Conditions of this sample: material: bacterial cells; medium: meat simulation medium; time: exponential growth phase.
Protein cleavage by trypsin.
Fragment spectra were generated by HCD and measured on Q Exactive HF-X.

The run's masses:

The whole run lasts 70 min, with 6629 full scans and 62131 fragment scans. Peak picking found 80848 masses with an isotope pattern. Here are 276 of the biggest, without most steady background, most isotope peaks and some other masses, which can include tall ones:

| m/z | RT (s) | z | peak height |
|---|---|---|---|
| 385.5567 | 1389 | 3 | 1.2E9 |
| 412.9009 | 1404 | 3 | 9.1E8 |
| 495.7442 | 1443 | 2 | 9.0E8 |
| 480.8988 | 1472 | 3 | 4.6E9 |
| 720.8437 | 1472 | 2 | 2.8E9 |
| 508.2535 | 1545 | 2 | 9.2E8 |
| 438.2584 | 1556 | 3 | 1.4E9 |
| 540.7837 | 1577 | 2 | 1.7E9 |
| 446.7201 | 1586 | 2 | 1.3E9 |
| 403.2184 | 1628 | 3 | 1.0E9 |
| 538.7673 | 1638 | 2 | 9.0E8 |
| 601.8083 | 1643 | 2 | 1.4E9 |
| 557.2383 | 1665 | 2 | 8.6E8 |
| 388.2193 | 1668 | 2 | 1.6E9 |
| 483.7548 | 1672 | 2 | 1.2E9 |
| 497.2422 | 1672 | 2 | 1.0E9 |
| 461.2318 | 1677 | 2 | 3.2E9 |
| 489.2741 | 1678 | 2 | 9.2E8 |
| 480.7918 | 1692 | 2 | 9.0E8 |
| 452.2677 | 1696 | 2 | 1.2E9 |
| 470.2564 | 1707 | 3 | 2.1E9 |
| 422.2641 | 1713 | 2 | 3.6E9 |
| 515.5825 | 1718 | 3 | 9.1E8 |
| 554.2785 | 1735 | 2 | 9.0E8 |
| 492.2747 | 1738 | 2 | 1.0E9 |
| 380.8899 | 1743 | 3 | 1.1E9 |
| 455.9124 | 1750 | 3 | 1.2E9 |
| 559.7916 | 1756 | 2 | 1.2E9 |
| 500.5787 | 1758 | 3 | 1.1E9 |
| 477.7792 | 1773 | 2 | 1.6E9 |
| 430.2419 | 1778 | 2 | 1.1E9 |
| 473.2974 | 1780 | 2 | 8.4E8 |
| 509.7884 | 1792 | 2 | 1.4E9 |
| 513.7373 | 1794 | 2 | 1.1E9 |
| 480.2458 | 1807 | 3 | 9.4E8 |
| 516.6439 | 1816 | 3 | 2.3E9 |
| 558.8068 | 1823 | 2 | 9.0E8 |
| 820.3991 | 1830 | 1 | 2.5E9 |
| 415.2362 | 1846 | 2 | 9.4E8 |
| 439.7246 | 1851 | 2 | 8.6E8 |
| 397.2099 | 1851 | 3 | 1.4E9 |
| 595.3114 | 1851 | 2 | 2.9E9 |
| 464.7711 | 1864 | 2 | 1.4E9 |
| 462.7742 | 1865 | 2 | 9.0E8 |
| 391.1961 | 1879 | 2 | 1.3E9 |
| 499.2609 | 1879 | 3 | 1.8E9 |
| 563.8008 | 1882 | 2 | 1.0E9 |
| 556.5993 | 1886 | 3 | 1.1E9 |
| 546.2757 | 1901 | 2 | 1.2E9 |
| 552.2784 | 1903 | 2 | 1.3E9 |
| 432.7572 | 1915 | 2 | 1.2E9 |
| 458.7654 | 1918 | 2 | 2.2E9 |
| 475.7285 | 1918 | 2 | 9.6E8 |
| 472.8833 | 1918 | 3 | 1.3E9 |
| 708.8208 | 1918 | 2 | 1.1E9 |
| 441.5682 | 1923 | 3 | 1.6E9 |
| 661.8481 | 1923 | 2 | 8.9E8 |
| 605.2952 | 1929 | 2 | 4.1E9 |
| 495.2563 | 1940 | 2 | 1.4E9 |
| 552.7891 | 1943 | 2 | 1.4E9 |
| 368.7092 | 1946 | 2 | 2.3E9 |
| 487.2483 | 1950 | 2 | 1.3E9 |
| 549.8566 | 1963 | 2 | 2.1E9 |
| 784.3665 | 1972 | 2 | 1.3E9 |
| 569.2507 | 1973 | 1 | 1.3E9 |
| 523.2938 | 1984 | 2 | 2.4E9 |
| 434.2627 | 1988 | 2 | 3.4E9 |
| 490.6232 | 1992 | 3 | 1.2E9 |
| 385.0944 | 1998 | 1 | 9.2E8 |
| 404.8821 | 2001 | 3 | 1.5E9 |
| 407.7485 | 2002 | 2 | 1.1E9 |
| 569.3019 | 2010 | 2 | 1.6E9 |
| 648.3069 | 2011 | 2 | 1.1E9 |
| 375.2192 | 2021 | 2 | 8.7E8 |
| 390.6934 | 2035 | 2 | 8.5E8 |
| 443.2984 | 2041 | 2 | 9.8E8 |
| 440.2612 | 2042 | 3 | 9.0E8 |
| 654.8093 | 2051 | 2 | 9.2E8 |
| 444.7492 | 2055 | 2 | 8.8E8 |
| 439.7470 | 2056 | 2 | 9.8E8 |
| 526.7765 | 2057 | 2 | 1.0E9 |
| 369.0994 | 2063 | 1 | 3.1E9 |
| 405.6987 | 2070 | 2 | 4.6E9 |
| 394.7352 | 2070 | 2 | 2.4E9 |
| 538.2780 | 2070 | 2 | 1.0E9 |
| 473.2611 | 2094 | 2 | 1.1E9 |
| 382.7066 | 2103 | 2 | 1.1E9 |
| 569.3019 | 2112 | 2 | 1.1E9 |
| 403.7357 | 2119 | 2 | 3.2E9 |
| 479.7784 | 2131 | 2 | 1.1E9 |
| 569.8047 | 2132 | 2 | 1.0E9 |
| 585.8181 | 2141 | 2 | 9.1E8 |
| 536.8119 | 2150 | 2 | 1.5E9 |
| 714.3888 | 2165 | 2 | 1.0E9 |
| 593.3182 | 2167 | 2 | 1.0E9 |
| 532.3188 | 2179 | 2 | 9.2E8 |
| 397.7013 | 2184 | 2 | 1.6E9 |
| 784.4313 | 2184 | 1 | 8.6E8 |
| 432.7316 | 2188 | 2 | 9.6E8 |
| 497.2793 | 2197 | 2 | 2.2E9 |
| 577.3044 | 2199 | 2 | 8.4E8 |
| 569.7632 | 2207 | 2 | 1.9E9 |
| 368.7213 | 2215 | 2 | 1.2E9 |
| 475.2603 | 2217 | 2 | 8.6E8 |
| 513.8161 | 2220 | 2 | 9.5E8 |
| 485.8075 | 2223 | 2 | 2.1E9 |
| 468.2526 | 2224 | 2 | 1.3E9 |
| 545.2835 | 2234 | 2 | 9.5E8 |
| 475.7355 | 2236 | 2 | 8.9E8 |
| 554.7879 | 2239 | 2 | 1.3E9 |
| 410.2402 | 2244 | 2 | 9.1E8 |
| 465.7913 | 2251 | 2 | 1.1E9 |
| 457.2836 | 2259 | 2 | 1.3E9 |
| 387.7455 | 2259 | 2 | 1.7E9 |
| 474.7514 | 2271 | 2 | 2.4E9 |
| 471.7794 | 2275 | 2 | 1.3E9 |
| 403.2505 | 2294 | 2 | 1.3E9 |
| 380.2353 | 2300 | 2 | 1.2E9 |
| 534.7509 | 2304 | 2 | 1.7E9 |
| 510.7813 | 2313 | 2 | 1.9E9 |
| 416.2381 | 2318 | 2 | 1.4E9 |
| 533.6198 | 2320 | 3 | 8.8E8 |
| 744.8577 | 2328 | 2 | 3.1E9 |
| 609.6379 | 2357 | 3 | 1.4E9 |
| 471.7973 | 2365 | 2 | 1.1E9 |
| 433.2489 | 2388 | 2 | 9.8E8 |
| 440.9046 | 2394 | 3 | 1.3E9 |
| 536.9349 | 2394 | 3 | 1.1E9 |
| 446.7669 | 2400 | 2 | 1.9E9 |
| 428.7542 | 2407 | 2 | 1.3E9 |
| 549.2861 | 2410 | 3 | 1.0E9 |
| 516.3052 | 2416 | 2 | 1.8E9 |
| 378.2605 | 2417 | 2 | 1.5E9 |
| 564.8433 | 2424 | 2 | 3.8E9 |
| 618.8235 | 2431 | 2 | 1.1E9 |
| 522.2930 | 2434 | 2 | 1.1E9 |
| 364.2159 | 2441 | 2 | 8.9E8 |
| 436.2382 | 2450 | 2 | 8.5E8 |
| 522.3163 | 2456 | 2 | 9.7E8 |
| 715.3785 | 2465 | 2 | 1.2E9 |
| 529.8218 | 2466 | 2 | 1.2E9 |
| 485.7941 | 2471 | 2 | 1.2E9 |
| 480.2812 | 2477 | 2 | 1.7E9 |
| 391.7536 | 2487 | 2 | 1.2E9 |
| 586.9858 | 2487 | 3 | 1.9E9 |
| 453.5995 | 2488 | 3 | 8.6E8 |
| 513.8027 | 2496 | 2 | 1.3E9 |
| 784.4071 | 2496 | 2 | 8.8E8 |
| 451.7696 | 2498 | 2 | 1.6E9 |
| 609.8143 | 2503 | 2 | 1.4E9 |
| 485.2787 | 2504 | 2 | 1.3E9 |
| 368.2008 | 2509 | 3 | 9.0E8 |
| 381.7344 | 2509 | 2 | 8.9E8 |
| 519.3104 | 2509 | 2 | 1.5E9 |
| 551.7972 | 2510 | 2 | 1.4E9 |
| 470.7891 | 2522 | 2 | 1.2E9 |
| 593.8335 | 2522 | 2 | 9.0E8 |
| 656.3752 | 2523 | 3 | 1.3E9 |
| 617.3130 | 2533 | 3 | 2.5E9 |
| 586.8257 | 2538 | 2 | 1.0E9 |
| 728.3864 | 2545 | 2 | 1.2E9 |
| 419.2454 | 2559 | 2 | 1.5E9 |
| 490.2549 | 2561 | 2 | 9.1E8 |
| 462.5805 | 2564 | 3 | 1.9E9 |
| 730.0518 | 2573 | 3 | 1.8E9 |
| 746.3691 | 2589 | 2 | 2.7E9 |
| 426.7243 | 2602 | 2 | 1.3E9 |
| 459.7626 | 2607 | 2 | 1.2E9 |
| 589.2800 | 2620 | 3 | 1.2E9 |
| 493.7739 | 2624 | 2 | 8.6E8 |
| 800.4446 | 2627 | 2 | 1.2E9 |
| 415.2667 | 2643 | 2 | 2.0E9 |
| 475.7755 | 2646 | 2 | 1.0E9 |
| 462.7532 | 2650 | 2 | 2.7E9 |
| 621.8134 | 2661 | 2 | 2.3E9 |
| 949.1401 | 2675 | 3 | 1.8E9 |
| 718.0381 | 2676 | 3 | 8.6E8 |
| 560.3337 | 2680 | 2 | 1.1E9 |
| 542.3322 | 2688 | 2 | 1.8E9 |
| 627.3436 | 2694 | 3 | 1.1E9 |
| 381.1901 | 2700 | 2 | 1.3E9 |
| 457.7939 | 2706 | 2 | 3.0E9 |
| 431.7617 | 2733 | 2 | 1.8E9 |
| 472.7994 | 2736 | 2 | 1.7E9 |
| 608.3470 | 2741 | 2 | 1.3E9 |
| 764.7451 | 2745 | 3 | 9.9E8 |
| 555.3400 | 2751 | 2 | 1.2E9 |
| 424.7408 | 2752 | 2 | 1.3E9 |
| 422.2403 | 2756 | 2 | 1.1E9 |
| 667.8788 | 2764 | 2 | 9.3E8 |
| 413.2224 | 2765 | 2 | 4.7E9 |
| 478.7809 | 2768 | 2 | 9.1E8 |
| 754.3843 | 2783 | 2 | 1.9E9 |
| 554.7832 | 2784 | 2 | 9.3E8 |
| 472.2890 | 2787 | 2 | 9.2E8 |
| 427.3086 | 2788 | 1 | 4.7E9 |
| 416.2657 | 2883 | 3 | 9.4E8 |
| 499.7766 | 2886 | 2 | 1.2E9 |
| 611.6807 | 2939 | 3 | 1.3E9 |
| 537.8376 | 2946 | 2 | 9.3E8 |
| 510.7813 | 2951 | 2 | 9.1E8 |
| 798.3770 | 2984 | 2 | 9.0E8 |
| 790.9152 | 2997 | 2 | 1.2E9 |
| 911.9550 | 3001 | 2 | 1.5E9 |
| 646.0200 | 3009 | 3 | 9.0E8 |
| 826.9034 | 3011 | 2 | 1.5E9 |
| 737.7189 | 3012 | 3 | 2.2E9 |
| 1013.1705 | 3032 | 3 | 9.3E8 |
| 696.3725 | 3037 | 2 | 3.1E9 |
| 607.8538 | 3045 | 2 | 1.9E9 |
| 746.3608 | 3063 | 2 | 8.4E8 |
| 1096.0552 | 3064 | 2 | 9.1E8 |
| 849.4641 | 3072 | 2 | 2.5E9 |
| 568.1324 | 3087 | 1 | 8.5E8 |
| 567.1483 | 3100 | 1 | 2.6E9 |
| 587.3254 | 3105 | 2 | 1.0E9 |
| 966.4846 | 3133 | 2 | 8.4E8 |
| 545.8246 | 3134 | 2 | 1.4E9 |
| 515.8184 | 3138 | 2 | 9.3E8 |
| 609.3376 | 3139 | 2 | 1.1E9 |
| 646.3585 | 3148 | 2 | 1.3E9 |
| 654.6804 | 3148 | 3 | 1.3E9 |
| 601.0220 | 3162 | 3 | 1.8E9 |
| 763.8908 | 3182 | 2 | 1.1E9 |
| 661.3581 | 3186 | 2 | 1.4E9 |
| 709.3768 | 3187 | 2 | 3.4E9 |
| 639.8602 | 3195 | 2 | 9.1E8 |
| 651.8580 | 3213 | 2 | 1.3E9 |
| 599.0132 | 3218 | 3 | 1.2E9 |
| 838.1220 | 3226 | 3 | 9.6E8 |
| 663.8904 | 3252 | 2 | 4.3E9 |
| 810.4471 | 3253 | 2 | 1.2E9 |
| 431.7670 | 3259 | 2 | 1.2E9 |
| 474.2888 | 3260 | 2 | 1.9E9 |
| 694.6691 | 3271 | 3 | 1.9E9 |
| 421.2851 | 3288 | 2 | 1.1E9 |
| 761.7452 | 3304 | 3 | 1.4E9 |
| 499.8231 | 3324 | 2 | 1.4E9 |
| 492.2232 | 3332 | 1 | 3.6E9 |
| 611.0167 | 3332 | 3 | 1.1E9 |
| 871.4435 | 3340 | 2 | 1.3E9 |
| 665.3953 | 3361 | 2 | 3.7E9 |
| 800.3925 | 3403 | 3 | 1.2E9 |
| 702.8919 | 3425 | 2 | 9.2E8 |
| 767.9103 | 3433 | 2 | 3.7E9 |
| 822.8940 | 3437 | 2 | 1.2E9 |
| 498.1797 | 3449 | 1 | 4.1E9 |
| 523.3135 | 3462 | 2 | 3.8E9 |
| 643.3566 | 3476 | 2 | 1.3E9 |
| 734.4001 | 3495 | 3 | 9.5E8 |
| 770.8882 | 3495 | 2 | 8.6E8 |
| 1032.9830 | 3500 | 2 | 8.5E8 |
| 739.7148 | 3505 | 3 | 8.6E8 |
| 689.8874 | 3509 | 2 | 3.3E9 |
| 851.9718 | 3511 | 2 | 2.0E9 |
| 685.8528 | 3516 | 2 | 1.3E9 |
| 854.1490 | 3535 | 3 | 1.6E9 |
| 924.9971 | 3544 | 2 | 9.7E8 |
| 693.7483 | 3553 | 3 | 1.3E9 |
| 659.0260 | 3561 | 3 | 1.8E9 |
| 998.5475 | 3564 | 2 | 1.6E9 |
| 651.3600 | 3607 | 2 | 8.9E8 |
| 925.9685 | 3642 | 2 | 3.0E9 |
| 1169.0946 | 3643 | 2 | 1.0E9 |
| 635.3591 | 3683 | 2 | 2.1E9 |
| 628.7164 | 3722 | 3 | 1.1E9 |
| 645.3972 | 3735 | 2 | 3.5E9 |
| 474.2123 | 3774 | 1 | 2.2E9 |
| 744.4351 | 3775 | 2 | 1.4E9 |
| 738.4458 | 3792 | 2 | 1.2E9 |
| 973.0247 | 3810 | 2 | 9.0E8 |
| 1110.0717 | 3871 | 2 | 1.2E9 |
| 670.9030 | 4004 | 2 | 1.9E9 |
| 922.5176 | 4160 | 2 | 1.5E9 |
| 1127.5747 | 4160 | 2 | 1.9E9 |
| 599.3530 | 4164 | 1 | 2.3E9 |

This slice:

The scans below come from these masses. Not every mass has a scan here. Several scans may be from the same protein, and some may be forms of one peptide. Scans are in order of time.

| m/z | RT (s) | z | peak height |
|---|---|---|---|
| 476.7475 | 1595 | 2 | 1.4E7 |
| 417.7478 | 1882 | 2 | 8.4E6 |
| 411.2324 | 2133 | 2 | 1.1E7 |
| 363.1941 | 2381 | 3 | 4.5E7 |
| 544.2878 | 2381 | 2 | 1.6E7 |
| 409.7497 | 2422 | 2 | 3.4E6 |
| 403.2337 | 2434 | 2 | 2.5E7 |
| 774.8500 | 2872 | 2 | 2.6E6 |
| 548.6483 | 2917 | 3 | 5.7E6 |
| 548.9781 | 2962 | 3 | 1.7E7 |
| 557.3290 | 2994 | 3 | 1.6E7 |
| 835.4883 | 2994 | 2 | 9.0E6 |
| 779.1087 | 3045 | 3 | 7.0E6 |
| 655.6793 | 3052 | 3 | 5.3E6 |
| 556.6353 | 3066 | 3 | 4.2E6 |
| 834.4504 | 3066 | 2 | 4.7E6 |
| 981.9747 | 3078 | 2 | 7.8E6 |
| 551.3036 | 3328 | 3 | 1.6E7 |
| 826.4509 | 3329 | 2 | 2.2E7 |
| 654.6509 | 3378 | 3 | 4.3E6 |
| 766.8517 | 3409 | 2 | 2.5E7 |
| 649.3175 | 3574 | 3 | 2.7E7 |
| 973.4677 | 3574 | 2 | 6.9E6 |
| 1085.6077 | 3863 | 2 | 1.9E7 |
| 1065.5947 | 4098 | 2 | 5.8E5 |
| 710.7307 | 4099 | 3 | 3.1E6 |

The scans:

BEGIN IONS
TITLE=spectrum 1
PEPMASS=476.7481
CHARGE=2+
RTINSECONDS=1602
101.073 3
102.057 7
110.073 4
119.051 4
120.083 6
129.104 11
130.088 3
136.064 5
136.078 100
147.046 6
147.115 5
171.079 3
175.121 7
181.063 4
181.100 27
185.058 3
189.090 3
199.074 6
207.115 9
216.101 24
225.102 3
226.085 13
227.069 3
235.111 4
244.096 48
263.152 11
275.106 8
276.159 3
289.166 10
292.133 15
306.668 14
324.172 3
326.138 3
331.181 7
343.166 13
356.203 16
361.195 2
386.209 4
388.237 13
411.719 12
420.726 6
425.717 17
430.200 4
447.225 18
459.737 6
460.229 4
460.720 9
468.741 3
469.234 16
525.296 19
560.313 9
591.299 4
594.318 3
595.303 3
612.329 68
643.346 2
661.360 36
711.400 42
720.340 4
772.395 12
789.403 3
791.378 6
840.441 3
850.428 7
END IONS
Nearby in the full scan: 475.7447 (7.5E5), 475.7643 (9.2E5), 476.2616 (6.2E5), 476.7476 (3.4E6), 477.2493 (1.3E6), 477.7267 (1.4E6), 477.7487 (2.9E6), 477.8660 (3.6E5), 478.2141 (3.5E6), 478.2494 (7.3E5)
Ions assigned:
ion	m/z
y1	147.12
y2	276.16
y4	447.23
y5	560.31
y6	661.36
y6^2	331.18
b2	292.13
y1-H2O	129.10
y1-NH3	130.09
y4-NH3	430.20
y6-H2O	643.35
y7-NH3	772.40
y7-H2O^2	386.21
b2-NH3	275.11
imm(Q)	101.07
imm(E)	102.06
imm(Y)	136.08
Proposed peptide: YQTIGNEK - 0.99
Protein: Fe-S cluster assembly protein SufD (sufD, A0AAW9JWN3)

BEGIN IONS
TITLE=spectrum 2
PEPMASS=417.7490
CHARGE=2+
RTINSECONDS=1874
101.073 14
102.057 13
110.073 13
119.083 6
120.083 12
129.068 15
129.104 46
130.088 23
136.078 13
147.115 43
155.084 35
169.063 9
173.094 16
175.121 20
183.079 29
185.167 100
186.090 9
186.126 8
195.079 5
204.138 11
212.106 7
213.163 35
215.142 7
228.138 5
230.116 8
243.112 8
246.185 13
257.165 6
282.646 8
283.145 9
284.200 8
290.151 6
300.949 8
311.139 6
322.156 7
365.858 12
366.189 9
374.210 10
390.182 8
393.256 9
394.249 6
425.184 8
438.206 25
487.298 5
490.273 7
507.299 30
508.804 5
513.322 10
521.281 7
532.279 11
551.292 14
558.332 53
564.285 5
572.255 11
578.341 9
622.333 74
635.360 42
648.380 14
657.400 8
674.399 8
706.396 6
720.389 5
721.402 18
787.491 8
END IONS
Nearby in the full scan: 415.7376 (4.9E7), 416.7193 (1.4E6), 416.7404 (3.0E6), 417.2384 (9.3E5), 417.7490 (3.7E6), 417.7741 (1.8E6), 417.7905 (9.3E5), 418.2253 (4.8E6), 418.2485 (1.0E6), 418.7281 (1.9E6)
Ions assigned:
ion	m/z
y1	147.12
y2	204.14
y4	438.21
y5	551.29
y6	622.33
y7	721.40
b2	213.16
b3	284.20
y1-H2O	129.10
y1-NH3	130.09
y2-H2O	186.13
y4-CH4SO	374.21
y5-CH4SO	487.30
y6-CH4SO	558.33
y7-CH4SO	657.40
a2	185.17
Proposed peptide: IVAISM(+15.99)GK - 0.99
Protein: Fe-S cluster assembly protein SufD (sufD, A0AAW9JWN3)
Another precursor seems to contribute: EAGANFVK (2+), giving y2 246.19, y3 393.26, y4 507.30, y5 578.34, y6 635.36, y7 706.40

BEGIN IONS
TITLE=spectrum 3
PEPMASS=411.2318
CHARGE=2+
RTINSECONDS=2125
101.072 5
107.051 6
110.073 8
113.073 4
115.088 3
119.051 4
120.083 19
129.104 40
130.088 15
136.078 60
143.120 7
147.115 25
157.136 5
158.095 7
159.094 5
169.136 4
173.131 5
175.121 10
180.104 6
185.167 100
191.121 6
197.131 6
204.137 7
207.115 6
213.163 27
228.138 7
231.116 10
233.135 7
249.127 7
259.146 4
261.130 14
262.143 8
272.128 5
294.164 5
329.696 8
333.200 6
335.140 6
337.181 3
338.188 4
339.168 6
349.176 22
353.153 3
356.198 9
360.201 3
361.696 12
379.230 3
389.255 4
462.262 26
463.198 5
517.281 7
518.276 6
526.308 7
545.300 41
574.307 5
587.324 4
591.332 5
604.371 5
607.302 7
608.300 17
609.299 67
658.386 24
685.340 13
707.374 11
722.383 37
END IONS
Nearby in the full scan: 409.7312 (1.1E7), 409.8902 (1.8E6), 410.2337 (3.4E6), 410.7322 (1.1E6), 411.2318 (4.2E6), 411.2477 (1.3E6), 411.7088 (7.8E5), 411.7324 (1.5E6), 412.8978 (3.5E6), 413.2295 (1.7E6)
Ions assigned:
ion	m/z
y1	147.12
y2	262.14
y3	349.18
y4	462.26
y5	609.30
y6	722.38
y6^2	361.70
b2	213.16
b3	360.20
y1-H2O	129.10
y1-NH3	130.09
y5-CH4SO	545.30
y6-CH4SO	658.39
y6-CH4SO^2	329.70
a2	185.17
precursor-CH4SO^2	379.23
int LM(+15.99)-CO	233.14
int LM(+15.99)	261.13
Proposed peptide: VLM(+15.99)LSDK - 0.99
Protein: Fe-S cluster assembly protein SufD (sufD, A0AAW9JWN3)

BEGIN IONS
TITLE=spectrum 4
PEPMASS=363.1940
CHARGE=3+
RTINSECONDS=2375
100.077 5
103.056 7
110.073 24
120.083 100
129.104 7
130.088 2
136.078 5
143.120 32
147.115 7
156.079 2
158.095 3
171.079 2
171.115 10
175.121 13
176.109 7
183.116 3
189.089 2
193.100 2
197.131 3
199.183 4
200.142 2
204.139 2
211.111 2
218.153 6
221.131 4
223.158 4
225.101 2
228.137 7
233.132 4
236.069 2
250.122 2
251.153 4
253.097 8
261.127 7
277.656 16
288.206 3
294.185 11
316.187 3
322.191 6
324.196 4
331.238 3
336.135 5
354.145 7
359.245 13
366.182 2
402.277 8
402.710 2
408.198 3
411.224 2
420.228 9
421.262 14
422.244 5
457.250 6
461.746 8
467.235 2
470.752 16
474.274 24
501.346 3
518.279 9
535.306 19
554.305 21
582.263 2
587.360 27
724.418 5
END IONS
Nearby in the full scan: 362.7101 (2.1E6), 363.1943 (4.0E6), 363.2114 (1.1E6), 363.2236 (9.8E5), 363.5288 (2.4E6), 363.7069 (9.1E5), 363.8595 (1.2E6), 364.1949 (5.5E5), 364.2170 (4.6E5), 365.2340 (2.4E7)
Ions assigned:
ion	m/z
y1	175.12
y2	288.21
y3	359.25
y4	474.27
y5	587.36
y5^2	294.19
y6	724.42
y7^2	420.23
y8^2	470.75
y1-NH3	158.10
y4-NH3	457.25
y7-H2O^2	411.22
y8-H2O^2	461.75
a2	221.13
int HL-CO	223.16
int DH-CO	225.10
int HL	251.15
int DH	253.10
int TDH-H2O	336.14
int TDH	354.15
int DHL	366.18
int TDHL	467.24
imm(H)	110.07
imm(F)	120.08
Proposed peptide: FTDHLDALR - 0.99
Protein: Fe-S cluster assembly protein SufD (sufD, A0AAW9JWN3)

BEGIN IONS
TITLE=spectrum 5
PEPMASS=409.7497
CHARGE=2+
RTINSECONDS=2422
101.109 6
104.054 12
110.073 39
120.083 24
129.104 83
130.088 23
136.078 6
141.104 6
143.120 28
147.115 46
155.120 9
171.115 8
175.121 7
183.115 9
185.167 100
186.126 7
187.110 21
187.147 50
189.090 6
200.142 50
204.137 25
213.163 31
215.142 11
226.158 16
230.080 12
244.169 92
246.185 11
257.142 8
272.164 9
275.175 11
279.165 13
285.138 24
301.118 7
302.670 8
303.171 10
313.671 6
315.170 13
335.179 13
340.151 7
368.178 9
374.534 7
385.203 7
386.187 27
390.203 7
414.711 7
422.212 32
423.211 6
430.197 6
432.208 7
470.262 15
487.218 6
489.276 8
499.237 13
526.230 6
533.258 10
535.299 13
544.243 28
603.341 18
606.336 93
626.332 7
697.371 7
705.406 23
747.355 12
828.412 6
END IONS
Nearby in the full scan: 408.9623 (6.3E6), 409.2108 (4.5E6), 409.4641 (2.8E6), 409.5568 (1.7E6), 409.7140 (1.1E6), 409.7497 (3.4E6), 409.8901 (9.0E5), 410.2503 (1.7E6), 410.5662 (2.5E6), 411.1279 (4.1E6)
Compared with scan 2, this peptide measures about 16.00 Da lighter. Shared peaks include scan 2's b2, y1 and y2. Moved by the same mass: that scan's y4 to 422.21, y5 to 535.30, y6 to 606.34, y7 to 705.41.
Ions assigned:
ion	m/z
y1	147.12
y2	204.14
y3	335.18
y4	422.21
y5	535.30
y6	606.34
y7	705.41
b2	213.16
y1-H2O	129.10
y1-NH3	130.09
y2-H2O	186.13
y2-NH3	187.11
a2	185.17
int AIS	272.16
imm(K)	101.11
imm(M)	104.05
Proposed peptide: IVAISMGK - 0.99
Protein: Fe-S cluster assembly protein SufD (sufD, A0AAW9JWN3)
Another precursor seems to contribute: NIGIMAHVDAGK (3+), giving y3 275.18, y4 390.20, y5 489.28, y6 626.33, y7 697.37, y8 828.41

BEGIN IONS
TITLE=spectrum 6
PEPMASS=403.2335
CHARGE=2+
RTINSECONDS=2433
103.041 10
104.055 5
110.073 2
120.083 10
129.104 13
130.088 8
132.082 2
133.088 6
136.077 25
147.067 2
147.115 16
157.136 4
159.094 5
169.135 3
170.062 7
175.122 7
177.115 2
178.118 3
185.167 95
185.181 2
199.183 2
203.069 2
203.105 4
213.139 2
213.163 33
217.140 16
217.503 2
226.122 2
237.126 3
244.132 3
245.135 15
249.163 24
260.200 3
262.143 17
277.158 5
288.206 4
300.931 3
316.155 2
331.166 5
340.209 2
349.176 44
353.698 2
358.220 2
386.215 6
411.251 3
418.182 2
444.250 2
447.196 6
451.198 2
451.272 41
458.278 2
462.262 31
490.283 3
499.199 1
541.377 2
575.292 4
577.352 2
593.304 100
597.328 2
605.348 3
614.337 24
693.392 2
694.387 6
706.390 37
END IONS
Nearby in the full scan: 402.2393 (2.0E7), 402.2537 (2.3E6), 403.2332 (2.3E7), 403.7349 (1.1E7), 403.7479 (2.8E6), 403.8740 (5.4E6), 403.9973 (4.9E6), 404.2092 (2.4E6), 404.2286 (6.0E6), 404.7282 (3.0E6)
Relative to scan 3, this peptide measures about 16.00 Da lighter. Shared peaks include that scan's b2, y1, y2, y3 and y4. Shifted by that mass, divided by the ion's charge: scan 3's y5 to 593.30, y6 to 706.39, y6^2 to 353.70.
Ions assigned:
ion	m/z
y1	147.12
y2	262.14
y3	349.18
y4	462.26
y5	593.30
y6	706.39
y6^2	353.70
b2	213.16
y1-H2O	129.10
y1-NH3	130.09
y2-H2O	244.13
y3-H2O	331.17
y4-H2O	444.25
y5-H2O	575.29
a2	185.17
int SD	203.07
int LM-CO	217.14
int LM	245.14
int LSD	316.16
int LML	358.22
int MLSD	447.20
imm(M)	104.06
Proposed peptide: VLMLSDK - 0.99
Protein: Fe-S cluster assembly protein SufD (sufD, A0AAW9JWN3)

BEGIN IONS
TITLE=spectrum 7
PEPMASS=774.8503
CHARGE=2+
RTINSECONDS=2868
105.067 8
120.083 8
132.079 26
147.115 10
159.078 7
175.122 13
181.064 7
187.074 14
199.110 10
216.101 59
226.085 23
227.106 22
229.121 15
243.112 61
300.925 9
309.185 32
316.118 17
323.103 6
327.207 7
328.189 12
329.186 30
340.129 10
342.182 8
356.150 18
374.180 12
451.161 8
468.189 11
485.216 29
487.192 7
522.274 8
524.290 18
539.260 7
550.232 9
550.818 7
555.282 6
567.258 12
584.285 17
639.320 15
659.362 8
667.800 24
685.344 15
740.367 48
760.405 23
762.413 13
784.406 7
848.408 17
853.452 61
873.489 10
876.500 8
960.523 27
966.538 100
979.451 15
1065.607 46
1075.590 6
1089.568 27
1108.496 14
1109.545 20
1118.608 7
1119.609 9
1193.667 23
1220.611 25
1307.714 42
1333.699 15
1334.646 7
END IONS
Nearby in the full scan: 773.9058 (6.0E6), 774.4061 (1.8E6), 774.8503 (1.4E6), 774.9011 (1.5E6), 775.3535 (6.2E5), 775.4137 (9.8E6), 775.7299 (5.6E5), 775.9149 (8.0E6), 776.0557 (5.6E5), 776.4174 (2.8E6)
Ions assigned:
ion	m/z
y1	175.12
y4	522.27
y5	685.34
y6	848.41
y7	979.45
y8	1108.50
y10^2	667.80
y6-CH4SO	784.41
Proposed peptide: VDPEEMYYLM(+15.99)SR - 0.90
Protein: Fe-S cluster assembly protein SufD (sufD, A0AAW9JWN3)
Another precursor seems to contribute: NQNQVLLTDTTFR (2+), giving b2 243.11, b4 485.22, y4 524.29, b5 584.29, y5 639.32, y6 740.37, y7 853.45, y8 966.54, y9 1065.61, y10 1193.67, y11 1307.71

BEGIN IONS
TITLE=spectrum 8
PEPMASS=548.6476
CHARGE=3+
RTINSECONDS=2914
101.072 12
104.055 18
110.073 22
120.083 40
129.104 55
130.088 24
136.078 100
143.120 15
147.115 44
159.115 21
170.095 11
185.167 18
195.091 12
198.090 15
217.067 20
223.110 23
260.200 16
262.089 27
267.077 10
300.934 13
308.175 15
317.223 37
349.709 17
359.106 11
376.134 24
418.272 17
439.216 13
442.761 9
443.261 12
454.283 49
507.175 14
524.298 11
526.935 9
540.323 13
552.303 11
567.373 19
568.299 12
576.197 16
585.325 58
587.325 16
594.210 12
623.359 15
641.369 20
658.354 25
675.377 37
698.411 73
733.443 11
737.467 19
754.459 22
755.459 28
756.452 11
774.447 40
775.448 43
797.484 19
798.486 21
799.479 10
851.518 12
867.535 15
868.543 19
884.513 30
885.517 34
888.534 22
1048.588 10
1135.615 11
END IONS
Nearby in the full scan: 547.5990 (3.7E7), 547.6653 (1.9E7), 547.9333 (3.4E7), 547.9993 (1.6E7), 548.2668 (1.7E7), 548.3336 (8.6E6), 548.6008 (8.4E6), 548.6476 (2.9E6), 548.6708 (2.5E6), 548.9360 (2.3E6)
Ions assigned:
ion	m/z
y1	147.12
y2	260.20
y7	737.47
y8	851.52
y1-NH3	130.09
imm(H)	110.07
imm(F)	120.08
Proposed peptide: DKSTLTFNGIGHIIK - 0.90
Protein: Fe-S cluster assembly protein SufD (sufD, A0AAW9JWN3)

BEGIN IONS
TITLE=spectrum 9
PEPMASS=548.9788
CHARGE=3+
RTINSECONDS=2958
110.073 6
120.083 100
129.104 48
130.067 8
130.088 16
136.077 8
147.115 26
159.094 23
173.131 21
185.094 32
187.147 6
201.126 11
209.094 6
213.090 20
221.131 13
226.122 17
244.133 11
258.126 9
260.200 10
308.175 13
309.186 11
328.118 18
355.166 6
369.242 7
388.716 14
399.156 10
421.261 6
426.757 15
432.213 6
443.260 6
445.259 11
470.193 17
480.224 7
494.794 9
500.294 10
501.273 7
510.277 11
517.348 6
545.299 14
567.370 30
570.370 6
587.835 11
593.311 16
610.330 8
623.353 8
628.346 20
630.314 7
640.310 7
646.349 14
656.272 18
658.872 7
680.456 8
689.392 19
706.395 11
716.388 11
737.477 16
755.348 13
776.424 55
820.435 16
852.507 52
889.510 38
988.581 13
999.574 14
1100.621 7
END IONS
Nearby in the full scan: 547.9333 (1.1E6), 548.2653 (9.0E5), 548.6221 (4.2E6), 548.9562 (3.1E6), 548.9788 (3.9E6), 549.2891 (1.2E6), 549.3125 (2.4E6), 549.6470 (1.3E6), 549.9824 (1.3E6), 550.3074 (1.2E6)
Compared with scan 8, the neutral mass is about 0.99 Da heavier. Recurring here: that scan's y1, y2 and y7. Shifted by that mass: scan 8's y8 to 852.51.
Ions assigned:
ion	m/z
y1	147.12
y2	260.20
y3^2	187.15
y5	567.37
y6	680.46
y7	737.48
y7^2	369.24
y8	852.51
y8^2	426.76
y9	999.57
y9^2	500.29
y10	1100.62
b2	244.13
b4	432.21
b5	545.30
b6	646.35
y1-H2O	129.10
y1-NH3	130.09
b2-H2O	226.12
b6-H2O	628.35
int IGH	308.18
int IGHI	421.26
imm(H)	110.07
imm(F)	120.08
Proposed peptide: DKSTLTFN(+0.98)GIGHIIK - 0.99
Protein: Fe-S cluster assembly protein SufD (sufD, A0AAW9JWN3)

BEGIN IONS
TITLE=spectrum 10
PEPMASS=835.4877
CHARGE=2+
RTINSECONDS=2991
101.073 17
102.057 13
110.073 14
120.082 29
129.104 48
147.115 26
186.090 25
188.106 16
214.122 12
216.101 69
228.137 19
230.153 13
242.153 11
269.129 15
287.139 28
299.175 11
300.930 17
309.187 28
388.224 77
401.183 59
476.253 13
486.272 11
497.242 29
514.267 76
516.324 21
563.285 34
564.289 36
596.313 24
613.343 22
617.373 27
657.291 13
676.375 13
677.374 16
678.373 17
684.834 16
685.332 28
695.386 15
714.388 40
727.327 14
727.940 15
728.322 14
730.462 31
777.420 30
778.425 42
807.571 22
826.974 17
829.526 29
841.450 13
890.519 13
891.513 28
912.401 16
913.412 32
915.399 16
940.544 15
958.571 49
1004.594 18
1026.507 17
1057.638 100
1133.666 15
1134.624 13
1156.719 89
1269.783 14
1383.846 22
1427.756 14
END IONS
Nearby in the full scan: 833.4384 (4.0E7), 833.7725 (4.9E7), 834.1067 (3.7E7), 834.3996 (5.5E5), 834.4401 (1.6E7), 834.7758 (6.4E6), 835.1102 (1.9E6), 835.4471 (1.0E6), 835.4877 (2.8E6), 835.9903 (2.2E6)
Ions assigned:
ion	m/z
y1	147.12
y4	388.22
y5	516.32
y6	617.37
y7	730.46
y8	829.53
y9	958.57
y10	1057.64
y11	1156.72
y12	1269.78
y13	1383.85
y14^2	727.94
b2	216.10
b3	287.14
b4	401.18
b5	514.27
b6	613.34
b8	841.45
y1-H2O	129.10
b3-H2O	269.13
b5-NH3	497.24
b6-NH3	596.31
b7-NH3	695.39
a2	188.11
a5	486.27
precursor-NH3^2	826.97
int AN	186.09
int NI	228.14
int TK	230.15
int ANI	299.18
imm(E)	102.06
Proposed peptide: NTANIVVEVITKPGSK - 0.99
Protein: Fe-S cluster assembly protein SufD (sufD, A0AAW9JWN3)

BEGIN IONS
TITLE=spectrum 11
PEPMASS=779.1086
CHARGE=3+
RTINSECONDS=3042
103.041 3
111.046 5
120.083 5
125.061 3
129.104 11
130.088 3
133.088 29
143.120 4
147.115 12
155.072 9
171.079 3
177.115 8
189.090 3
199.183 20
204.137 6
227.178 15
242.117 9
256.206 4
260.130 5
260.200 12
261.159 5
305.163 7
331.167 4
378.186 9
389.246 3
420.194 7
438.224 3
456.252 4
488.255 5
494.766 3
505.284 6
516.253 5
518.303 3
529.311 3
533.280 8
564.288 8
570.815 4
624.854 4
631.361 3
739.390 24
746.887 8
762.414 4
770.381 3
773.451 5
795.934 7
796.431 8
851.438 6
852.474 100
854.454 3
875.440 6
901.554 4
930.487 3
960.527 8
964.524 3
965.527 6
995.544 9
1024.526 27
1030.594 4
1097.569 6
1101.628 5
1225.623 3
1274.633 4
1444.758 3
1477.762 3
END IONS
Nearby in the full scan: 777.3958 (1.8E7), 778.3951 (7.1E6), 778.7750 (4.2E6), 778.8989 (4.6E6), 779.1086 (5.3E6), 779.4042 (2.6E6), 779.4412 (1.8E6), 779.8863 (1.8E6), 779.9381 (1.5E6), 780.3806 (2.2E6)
Ions assigned: -
Proposed peptide: unassigned

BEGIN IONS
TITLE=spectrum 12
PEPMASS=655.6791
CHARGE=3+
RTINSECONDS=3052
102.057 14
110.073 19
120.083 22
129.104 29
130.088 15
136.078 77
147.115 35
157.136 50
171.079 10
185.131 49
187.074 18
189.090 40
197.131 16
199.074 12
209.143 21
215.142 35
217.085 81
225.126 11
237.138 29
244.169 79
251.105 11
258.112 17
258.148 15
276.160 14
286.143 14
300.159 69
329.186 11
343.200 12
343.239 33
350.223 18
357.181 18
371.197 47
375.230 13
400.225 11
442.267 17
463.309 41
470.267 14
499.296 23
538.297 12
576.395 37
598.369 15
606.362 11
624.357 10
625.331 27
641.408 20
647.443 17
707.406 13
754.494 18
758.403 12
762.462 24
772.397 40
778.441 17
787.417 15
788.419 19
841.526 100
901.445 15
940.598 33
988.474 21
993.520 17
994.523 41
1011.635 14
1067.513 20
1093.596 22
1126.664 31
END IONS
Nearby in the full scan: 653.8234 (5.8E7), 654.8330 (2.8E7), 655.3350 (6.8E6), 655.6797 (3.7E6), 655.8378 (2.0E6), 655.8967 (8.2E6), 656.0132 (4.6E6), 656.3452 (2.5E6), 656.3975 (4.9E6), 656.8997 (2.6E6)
Ions assigned:
ion	m/z
y1	147.12
y2	276.16
y3	375.23
y4	538.30
y5	625.33
y6	772.40
y7	901.45
y8	988.47
b2	237.14
b3	350.22
b4	463.31
b5	576.40
b7	762.46
y1-H2O	129.10
y1-NH3	130.09
y2-H2O	258.15
a2	209.14
imm(E)	102.06
imm(H)	110.07
imm(F)	120.08
imm(Y)	136.08
Proposed peptide: HVLILADTNSEFSYVEK - 0.99
Protein: Fe-S cluster assembly protein SufD (sufD, A0AAW9JWN3)
Another precursor seems to contribute: LADAVSIQAVVPK (2+), giving b2 185.13, y2 244.17, b3 300.16, y3 343.24, b4 371.20, b5 470.27, y6 641.41, y7 754.49, y8 841.53, y9 940.60, y10 1011.64, y11 1126.66

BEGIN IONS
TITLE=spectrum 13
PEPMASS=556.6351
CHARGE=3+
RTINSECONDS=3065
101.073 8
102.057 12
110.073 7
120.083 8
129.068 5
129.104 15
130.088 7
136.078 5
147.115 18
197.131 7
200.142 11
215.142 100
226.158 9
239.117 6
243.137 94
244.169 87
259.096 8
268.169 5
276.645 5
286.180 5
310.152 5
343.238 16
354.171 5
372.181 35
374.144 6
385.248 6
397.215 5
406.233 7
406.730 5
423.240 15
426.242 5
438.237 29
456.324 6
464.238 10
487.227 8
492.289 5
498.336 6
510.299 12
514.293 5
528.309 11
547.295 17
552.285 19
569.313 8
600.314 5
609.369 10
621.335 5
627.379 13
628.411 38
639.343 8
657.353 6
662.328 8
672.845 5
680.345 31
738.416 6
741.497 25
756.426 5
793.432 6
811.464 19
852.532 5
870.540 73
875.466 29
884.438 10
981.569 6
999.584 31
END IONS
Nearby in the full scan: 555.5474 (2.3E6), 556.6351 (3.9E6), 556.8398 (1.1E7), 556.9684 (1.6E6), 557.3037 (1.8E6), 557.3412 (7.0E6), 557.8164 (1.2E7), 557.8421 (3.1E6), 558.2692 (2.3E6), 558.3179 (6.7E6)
Ions assigned:
ion	m/z
y1	147.12
y7	875.47
y7^2	438.24
b2	239.12
b3	310.15
b4	423.24
b5	552.29
b5^2	276.65
b6	680.35
b7	793.43
b7^2	397.22
y1-H2O	129.10
y1-NH3	130.09
y7-CH4SO	811.46
b6-H2O	662.33
imm(Q)	101.07
imm(E)	102.06
imm(H)	110.07
Proposed peptide: HTALEQLPM(+15.99)ELIEK - 0.99
Protein: Fe-S cluster assembly protein SufD (sufD, A0AAW9JWN3)
Another precursor seems to contribute: IEELATLVPK (2+), giving b2 243.14, y2 244.17, y3 343.24, b3 372.18, y4 456.32, y6 628.41, b6 657.35, y7 741.50, y8 870.54, y9 999.58

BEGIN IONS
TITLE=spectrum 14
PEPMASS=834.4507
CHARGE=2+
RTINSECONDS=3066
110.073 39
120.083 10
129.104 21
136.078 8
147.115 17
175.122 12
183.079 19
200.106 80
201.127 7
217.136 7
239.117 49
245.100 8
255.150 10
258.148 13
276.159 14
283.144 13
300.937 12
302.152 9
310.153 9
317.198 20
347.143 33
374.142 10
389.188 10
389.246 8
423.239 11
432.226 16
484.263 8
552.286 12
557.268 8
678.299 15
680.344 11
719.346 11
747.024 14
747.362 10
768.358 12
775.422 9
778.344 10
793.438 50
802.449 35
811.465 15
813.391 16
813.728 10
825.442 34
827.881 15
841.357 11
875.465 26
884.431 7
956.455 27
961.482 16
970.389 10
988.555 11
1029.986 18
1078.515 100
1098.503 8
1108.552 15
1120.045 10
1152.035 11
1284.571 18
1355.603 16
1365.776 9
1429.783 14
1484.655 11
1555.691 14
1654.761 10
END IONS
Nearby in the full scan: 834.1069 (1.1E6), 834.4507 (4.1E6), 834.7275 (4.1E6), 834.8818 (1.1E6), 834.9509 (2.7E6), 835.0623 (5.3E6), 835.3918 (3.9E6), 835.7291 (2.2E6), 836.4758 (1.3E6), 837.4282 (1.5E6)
The same neutral mass as scan 13, in a different charge state and at about the same time. The peaks in common include that scan's b2, b3, b4, b5, b6, b7, y1 and y7.
Ions assigned:
ion	m/z
y1	147.12
y2	276.16
y3	389.25
y7	875.47
y8	988.56
y12	1429.78
b2	239.12
b3	310.15
b4	423.24
b5	552.29
b6	680.34
b7	793.44
y1-H2O	129.10
y2-H2O	258.15
y7-CH4SO	811.47
y12-CH4SO	1365.78
b7-H2O	775.42
precursor-CH4SO^2	802.45
precursor-H2O^2	825.44
int PM(+15.99)E	374.14
imm(H)	110.07
Proposed peptide: HTALEQLPM(+15.99)ELIEK - 0.99
Protein: Fe-S cluster assembly protein SufD (sufD, A0AAW9JWN3)

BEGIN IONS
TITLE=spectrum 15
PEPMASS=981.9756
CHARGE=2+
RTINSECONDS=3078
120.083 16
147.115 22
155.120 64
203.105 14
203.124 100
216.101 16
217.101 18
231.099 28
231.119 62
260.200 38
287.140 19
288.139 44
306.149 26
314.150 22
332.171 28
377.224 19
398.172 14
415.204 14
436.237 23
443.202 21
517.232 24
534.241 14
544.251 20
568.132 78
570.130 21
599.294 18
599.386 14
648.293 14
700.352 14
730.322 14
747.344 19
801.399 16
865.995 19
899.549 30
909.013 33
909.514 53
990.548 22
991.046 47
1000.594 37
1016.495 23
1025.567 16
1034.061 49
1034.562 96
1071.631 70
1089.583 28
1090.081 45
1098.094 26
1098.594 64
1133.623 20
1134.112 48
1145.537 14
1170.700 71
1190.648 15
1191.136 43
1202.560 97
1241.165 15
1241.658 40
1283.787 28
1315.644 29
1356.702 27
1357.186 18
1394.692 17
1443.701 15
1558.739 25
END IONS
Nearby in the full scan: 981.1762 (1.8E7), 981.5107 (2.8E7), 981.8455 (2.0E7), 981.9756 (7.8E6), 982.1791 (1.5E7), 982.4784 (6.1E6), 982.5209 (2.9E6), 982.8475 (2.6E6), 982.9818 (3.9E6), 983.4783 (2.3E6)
Ions assigned:
ion	m/z
y3	436.24
y4	599.29
y5	700.35
y6	801.40
y8	1016.50
y9	1145.54
y10	1202.56
y11	1315.64
y12	1443.70
y13	1558.74
b3	306.15
b2-H2O	217.10
b3-H2O	288.14
imm(F)	120.08
Proposed peptide: FSAVDQLGENTTTYFNR - 0.99
Protein: Fe-S cluster assembly protein SufD (sufD, A0AAW9JWN3)

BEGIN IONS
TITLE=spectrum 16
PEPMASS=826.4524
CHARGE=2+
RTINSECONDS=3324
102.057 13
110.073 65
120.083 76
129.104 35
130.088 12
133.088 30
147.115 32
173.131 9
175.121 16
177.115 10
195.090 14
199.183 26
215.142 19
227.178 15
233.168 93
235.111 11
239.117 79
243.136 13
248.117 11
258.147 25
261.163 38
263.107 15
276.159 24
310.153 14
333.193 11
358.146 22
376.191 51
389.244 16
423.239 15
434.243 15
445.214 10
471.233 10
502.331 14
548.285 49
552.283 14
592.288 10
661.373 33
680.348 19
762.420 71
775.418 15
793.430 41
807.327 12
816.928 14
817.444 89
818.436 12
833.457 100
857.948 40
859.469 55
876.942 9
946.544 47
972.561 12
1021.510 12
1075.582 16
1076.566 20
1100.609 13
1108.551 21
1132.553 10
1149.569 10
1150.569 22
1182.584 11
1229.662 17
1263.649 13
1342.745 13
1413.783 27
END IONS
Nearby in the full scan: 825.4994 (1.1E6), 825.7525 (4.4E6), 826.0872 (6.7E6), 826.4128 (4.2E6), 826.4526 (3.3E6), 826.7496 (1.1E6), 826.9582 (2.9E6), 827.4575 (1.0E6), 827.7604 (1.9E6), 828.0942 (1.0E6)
Compared with scan 13, this peptide measures about 15.99 Da lighter. Recurring here: scan 13's b2, b3, b4, b5, b6, b7 and y1. Moved by the same mass: that scan's y7 to 859.47.
Ions assigned:
ion	m/z
y1	147.12
y2	276.16
y3	389.24
y4	502.33
y6	762.42
y7	859.47
y8	972.56
y9	1100.61
y10	1229.66
y11	1342.75
y12	1413.78
b2	239.12
b3	310.15
b4	423.24
b5	552.28
b6	680.35
b7	793.43
b10	1150.57
b11	1263.65
y1-H2O	129.10
y1-NH3	130.09
y2-H2O	258.15
b7-H2O	775.42
b10-H2O	1132.55
precursor-H2O^2	817.44
int LI-CO	199.18
int LE-CO	215.14
int LI	227.18
int LE	243.14
int PME	358.15
int LPME	471.23
imm(E)	102.06
imm(H)	110.07
Proposed peptide: HTALEQLPMELIEK - 0.99
Protein: Fe-S cluster assembly protein SufD (sufD, A0AAW9JWN3)

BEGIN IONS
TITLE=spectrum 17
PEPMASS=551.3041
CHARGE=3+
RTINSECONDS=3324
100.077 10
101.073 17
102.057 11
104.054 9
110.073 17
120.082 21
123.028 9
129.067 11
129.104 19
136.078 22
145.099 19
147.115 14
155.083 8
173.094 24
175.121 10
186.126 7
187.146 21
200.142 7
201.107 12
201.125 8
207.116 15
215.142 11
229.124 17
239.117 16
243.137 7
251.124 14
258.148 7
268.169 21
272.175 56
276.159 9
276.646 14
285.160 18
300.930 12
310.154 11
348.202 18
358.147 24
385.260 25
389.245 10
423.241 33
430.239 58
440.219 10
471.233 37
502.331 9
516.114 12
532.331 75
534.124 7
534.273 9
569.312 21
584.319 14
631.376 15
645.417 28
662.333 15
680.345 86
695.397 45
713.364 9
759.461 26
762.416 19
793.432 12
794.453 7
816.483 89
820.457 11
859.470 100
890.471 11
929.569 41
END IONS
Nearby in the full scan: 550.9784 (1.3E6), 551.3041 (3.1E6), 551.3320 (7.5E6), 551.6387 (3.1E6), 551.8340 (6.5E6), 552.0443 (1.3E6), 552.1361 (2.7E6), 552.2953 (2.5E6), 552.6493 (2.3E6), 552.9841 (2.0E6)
Same neutral mass as scan 16, in a different charge state and at about the same time. Recurring here: scan 16's b6, b7, y1, y2, y3, y4, y6 and y7.
Ions assigned:
ion	m/z
y1	147.12
y2	276.16
y3	389.25
y4	502.33
y5	631.38
y6	762.42
y7	859.47
y7^2	430.24
b2	239.12
b3	310.15
b4	423.24
b5^2	276.65
b6	680.35
b7	793.43
y1-H2O	129.10
y2-H2O	258.15
b5-H2O	534.27
b6-H2O	662.33
int PME	358.15
int LPME	471.23
int PMELI	584.32
int PMELIE	713.36
imm(Q)	101.07
imm(E)	102.06
imm(M)	104.05
imm(H)	110.07
Proposed peptide: HTALEQLPMELIEK - 0.99
Protein: Fe-S cluster assembly protein SufD (sufD, A0AAW9JWN3)

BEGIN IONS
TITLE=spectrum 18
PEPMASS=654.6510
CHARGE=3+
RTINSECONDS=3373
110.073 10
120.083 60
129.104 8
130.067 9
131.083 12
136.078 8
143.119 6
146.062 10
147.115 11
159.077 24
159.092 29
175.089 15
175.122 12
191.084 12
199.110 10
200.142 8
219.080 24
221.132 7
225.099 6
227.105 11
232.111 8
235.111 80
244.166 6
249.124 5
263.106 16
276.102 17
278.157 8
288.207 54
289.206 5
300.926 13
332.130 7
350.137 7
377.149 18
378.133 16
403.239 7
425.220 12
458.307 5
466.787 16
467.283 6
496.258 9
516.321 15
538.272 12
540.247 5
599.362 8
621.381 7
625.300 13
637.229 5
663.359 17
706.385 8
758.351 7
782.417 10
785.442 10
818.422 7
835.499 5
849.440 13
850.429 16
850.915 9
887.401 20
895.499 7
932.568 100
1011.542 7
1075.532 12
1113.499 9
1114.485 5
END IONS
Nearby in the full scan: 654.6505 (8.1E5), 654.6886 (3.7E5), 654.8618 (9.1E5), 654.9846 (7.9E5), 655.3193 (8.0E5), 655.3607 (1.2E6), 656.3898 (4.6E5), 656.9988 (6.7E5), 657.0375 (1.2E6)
Ions assigned:
ion	m/z
y1	175.12
y2	288.21
y3	403.24
y4	516.32
y5	663.36
y6	849.44
y6^2	425.22
y8	1075.53
y8^2	538.27
b2	263.11
b3	350.14
b7	758.35
b8	887.40
b10	1113.50
y5-CH4SO	599.36
y6-CH4SO	785.44
y8-CH4SO	1011.54
b3-H2O	332.13
a2	235.11
int EP-CO	199.11
int SH	225.10
int EP	227.11
imm(H)	110.07
imm(F)	120.08
imm(W)	159.09
Proposed peptide: DFSLSHAEPEWM(+15.99)LDLR - 0.99
Protein: Fe-S cluster assembly protein SufD (sufD, A0AAW9JWN3)

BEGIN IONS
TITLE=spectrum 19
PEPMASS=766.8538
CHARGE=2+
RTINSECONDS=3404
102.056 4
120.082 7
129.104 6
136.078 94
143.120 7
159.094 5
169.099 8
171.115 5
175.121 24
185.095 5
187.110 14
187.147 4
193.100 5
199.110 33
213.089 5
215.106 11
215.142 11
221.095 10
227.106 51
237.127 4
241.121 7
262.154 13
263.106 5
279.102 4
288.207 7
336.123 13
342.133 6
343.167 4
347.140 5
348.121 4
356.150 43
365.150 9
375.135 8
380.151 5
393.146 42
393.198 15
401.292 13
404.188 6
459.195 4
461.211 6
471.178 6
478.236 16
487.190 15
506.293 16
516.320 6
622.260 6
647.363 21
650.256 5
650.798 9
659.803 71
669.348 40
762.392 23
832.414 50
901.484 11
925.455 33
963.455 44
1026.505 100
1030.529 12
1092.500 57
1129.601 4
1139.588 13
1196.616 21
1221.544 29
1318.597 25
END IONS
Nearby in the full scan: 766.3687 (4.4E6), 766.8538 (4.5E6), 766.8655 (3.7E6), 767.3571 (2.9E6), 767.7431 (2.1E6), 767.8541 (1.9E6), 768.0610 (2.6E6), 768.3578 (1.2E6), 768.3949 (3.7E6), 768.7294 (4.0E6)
Against scan 7, this peptide measures about 15.99 Da lighter. Shared peaks include scan 7's y1. Moved by the same mass, divided by the ion's charge: scan 7's y5 to 669.35, y6 to 832.41, y7 to 963.46, y8 to 1092.50, y10^2 to 659.80.
Ions assigned:
ion	m/z
y1	175.12
y2	262.15
y3	393.20
y5	669.35
y6	832.41
y7	963.46
y8	1092.50
y9	1221.54
y10	1318.60
y10^2	659.80
b2	215.11
y10-H2O^2	650.80
a2	187.11
int DP-CO	185.10
int PE-CO	199.11
int DP	213.09
int PE	227.11
int DPE	342.13
int PEE	356.15
int DPEE	471.18
int PEEM	487.19
int PEEMY	650.26
imm(E)	102.06
imm(Y)	136.08
Proposed peptide: VDPEEMYYLMSR - 0.99
Protein: Fe-S cluster assembly protein SufD (sufD, A0AAW9JWN3)

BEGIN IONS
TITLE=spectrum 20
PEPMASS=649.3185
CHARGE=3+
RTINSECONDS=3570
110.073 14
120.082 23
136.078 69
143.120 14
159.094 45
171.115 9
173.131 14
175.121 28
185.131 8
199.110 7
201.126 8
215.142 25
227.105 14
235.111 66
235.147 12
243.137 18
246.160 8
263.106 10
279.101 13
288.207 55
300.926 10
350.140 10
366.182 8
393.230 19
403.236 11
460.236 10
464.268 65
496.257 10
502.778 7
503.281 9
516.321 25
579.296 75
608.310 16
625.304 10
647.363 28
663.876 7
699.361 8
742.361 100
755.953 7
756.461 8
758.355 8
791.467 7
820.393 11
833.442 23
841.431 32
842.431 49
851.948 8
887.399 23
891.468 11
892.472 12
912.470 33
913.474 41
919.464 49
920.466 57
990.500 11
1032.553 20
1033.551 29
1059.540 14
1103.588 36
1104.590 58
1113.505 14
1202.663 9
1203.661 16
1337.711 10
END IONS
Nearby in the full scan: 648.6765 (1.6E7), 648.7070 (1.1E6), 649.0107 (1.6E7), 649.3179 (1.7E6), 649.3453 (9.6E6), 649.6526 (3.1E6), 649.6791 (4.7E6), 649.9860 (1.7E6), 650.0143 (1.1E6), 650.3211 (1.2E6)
Compared with scan 18, this peptide measures about 16.00 Da lighter. Recurring here: that scan's b3, b7, b8, b10, y1, y2, y3 and y4. Moved by the same mass: that scan's y5 to 647.36, y6 to 833.44, y8 to 1059.54.
Ions assigned:
ion	m/z
y1	175.12
y2	288.21
y3	403.24
y4	516.32
y5	647.36
y6	833.44
y8	1059.54
y12^2	742.36
y14^2	842.43
b2	263.11
b3	350.14
b7	758.36
b8	887.40
b10	1113.51
a2	235.11
imm(H)	110.07
imm(F)	120.08
imm(W)	159.09
Proposed peptide: DFSLSHAEPEWMLDLR - 0.99
Protein: Fe-S cluster assembly protein SufD (sufD, A0AAW9JWN3)

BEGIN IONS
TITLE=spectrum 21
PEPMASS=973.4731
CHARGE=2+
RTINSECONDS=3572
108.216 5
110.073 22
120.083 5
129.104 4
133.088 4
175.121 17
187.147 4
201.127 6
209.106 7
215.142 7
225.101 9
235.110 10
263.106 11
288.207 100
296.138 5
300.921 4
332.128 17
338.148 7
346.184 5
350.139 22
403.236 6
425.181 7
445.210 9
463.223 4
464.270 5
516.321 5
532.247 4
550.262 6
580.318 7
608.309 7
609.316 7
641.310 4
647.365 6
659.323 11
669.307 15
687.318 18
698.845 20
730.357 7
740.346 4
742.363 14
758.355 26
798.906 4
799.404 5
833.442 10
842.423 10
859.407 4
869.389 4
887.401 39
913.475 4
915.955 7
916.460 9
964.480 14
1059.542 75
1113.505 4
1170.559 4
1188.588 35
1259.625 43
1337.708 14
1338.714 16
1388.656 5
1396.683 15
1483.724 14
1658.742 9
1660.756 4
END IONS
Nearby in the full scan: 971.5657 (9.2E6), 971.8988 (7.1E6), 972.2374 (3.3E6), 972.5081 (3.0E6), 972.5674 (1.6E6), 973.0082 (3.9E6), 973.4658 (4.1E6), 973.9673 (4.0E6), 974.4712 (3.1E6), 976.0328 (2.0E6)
The same neutral mass as scan 20, at another charge and at about the same time. Recurring here: scan 20's y2, y3, y4, y5, y6, y8, y12^2 and y14^2.
Ions assigned:
ion	m/z
y1	175.12
y2	288.21
y3	403.24
y4	516.32
y5	647.37
y6	833.44
y8	1059.54
y9	1188.59
y10	1259.63
y11	1396.68
y11^2	698.85
y12	1483.72
y12^2	742.36
y13^2	798.91
y14^2	842.42
y15^2	915.96
b2	263.11
b3	350.14
b4	463.22
b5	550.26
b6	687.32
b7	758.36
b8	887.40
b10	1113.51
b14	1658.74
b3-H2O	332.13
b4-H2O	445.21
b5-H2O	532.25
b6-H2O	669.31
b7-H2O	740.35
b8-H2O	869.39
a2	235.11
a6	659.32
a7	730.36
a8	859.41
int SL	201.13
int HA	209.11
int SH	225.10
int SHA	296.14
int HAE	338.15
int SHAE	425.18
imm(H)	110.07
imm(F)	120.08
y13^2 isotope	799.40
y15^2 isotope	916.46
Proposed peptide: DFSLSHAEPEWMLDLR - 0.99
Protein: Fe-S cluster assembly protein SufD (sufD, A0AAW9JWN3)

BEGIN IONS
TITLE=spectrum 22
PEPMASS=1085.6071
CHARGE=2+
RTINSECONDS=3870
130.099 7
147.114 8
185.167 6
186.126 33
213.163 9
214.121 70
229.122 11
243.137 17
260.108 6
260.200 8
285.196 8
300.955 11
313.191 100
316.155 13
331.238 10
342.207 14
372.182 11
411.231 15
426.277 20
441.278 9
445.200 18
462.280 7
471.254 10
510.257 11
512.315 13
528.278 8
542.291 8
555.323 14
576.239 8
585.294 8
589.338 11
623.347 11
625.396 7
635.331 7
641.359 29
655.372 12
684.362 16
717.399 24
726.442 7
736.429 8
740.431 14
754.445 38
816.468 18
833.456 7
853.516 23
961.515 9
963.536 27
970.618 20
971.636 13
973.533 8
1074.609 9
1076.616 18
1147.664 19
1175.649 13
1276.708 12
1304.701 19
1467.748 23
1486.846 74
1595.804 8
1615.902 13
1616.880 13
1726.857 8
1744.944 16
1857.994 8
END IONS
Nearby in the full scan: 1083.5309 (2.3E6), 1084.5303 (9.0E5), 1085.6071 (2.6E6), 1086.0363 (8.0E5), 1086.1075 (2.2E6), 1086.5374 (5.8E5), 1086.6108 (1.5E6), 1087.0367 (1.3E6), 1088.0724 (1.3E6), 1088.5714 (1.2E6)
Ions assigned:
ion	m/z
y1	147.11
y2	260.20
y5	589.34
y6	717.40
y7	816.47
y8	963.54
y9	1076.62
y10	1147.66
y11	1276.71
y13	1486.85
y14	1615.90
y15	1744.94
b2	214.12
b3	313.19
b4	426.28
b5	555.32
b6	684.36
a2	186.13
a3	285.20
int VI-CO	185.17
int VI	213.16
int IE	243.14
int VIE	342.21
int IEE	372.18
int PLEA	411.23
int VVIE	441.28
int VIEE	471.25
Proposed peptide: NVVIEEPLEALFVQNSQIK - 0.99
Protein: Fe-S cluster assembly protein SufD (sufD, A0AAW9JWN3)
Another precursor seems to contribute: SDLEMQYETLQEELMALK (2+), giving b3 316.16, y3 331.24, b4 445.20, y4 462.28, b5 576.24, y7 833.46, y8 961.52, y10 1175.65, y11 1304.70, y14 1726.86

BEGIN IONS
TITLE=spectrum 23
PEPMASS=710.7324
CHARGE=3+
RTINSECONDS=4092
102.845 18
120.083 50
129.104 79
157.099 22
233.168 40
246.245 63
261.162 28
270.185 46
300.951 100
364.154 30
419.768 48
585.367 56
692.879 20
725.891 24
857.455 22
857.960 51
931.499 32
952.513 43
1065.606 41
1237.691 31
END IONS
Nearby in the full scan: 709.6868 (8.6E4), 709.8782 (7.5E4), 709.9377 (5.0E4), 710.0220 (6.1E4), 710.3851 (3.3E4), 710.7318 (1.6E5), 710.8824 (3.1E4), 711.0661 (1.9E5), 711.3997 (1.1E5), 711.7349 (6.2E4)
Ions assigned:
ion	m/z
y5	585.37
y8	952.51
y9	1065.61
y11	1237.69
y12^2	692.88
y15^2	857.46
b2	157.10
b3	270.19
a2	129.10
int IF-CO	233.17
int IF	261.16
int FTD	364.15
imm(F)	120.08
Proposed peptide: GVIFTDIFTALTEHPELVK - 0.90
Protein: Fe-S cluster assembly protein SufD (sufD, A0AAW9JWN3)

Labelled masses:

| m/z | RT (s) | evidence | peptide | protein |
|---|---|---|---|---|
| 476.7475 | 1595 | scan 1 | YQTIGNEK | sufD |
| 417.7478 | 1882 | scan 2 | IVAISM(+15.99)GK | sufD |
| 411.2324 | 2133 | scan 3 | VLM(+15.99)LSDK | sufD |
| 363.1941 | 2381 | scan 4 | FTDHLDALR | sufD |
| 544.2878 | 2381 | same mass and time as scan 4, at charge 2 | FTDHLDALR | sufD |
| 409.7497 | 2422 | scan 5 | IVAISMGK | sufD |
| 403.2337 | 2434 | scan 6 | VLMLSDK | sufD |
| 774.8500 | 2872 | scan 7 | VDPEEMYYLM(+15.99)SR | sufD |
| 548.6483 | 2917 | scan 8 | DKSTLTFNGIGHIIK | sufD |
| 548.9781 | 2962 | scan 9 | DKSTLTFN(+0.98)GIGHIIK | sufD |
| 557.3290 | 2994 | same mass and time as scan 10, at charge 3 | NTANIVVEVITKPGSK | sufD |
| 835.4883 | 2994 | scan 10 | NTANIVVEVITKPGSK | sufD |
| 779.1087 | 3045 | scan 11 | unknown | - |
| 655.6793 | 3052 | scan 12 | HVLILADTNSEFSYVEK | sufD |
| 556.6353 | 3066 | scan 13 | HTALEQLPM(+15.99)ELIEK | sufD |
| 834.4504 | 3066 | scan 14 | HTALEQLPM(+15.99)ELIEK | sufD |
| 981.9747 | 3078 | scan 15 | FSAVDQLGENTTTYFNR | sufD |
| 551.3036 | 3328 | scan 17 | HTALEQLPMELIEK | sufD |
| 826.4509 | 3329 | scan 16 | HTALEQLPMELIEK | sufD |
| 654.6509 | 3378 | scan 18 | DFSLSHAEPEWM(+15.99)LDLR | sufD |
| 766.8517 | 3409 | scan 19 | VDPEEMYYLMSR | sufD |
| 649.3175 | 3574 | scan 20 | DFSLSHAEPEWMLDLR | sufD |
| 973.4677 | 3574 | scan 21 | DFSLSHAEPEWMLDLR | sufD |
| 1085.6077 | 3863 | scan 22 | NVVIEEPLEALFVQNSQIK | sufD |
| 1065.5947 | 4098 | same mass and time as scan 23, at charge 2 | GVIFTDIFTALTEHPELVK | sufD |
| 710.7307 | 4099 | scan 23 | GVIFTDIFTALTEHPELVK | sufD |

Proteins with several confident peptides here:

- Scans 1, 2, 3, 4, 5, 6, 7, 8, 9, 10, 12, 13, 14, 15, 16, 17, 18, 19, 20, 21, 22 and 23: 13 peptides of Fe-S cluster assembly protein SufD (sufD, A0AAW9JWN3). These scans cover residues 6-30, 90-122, 156-174, 180-220, 223-239, 280-287, 315-329, 342-348 and 375-386 of its 428 residues.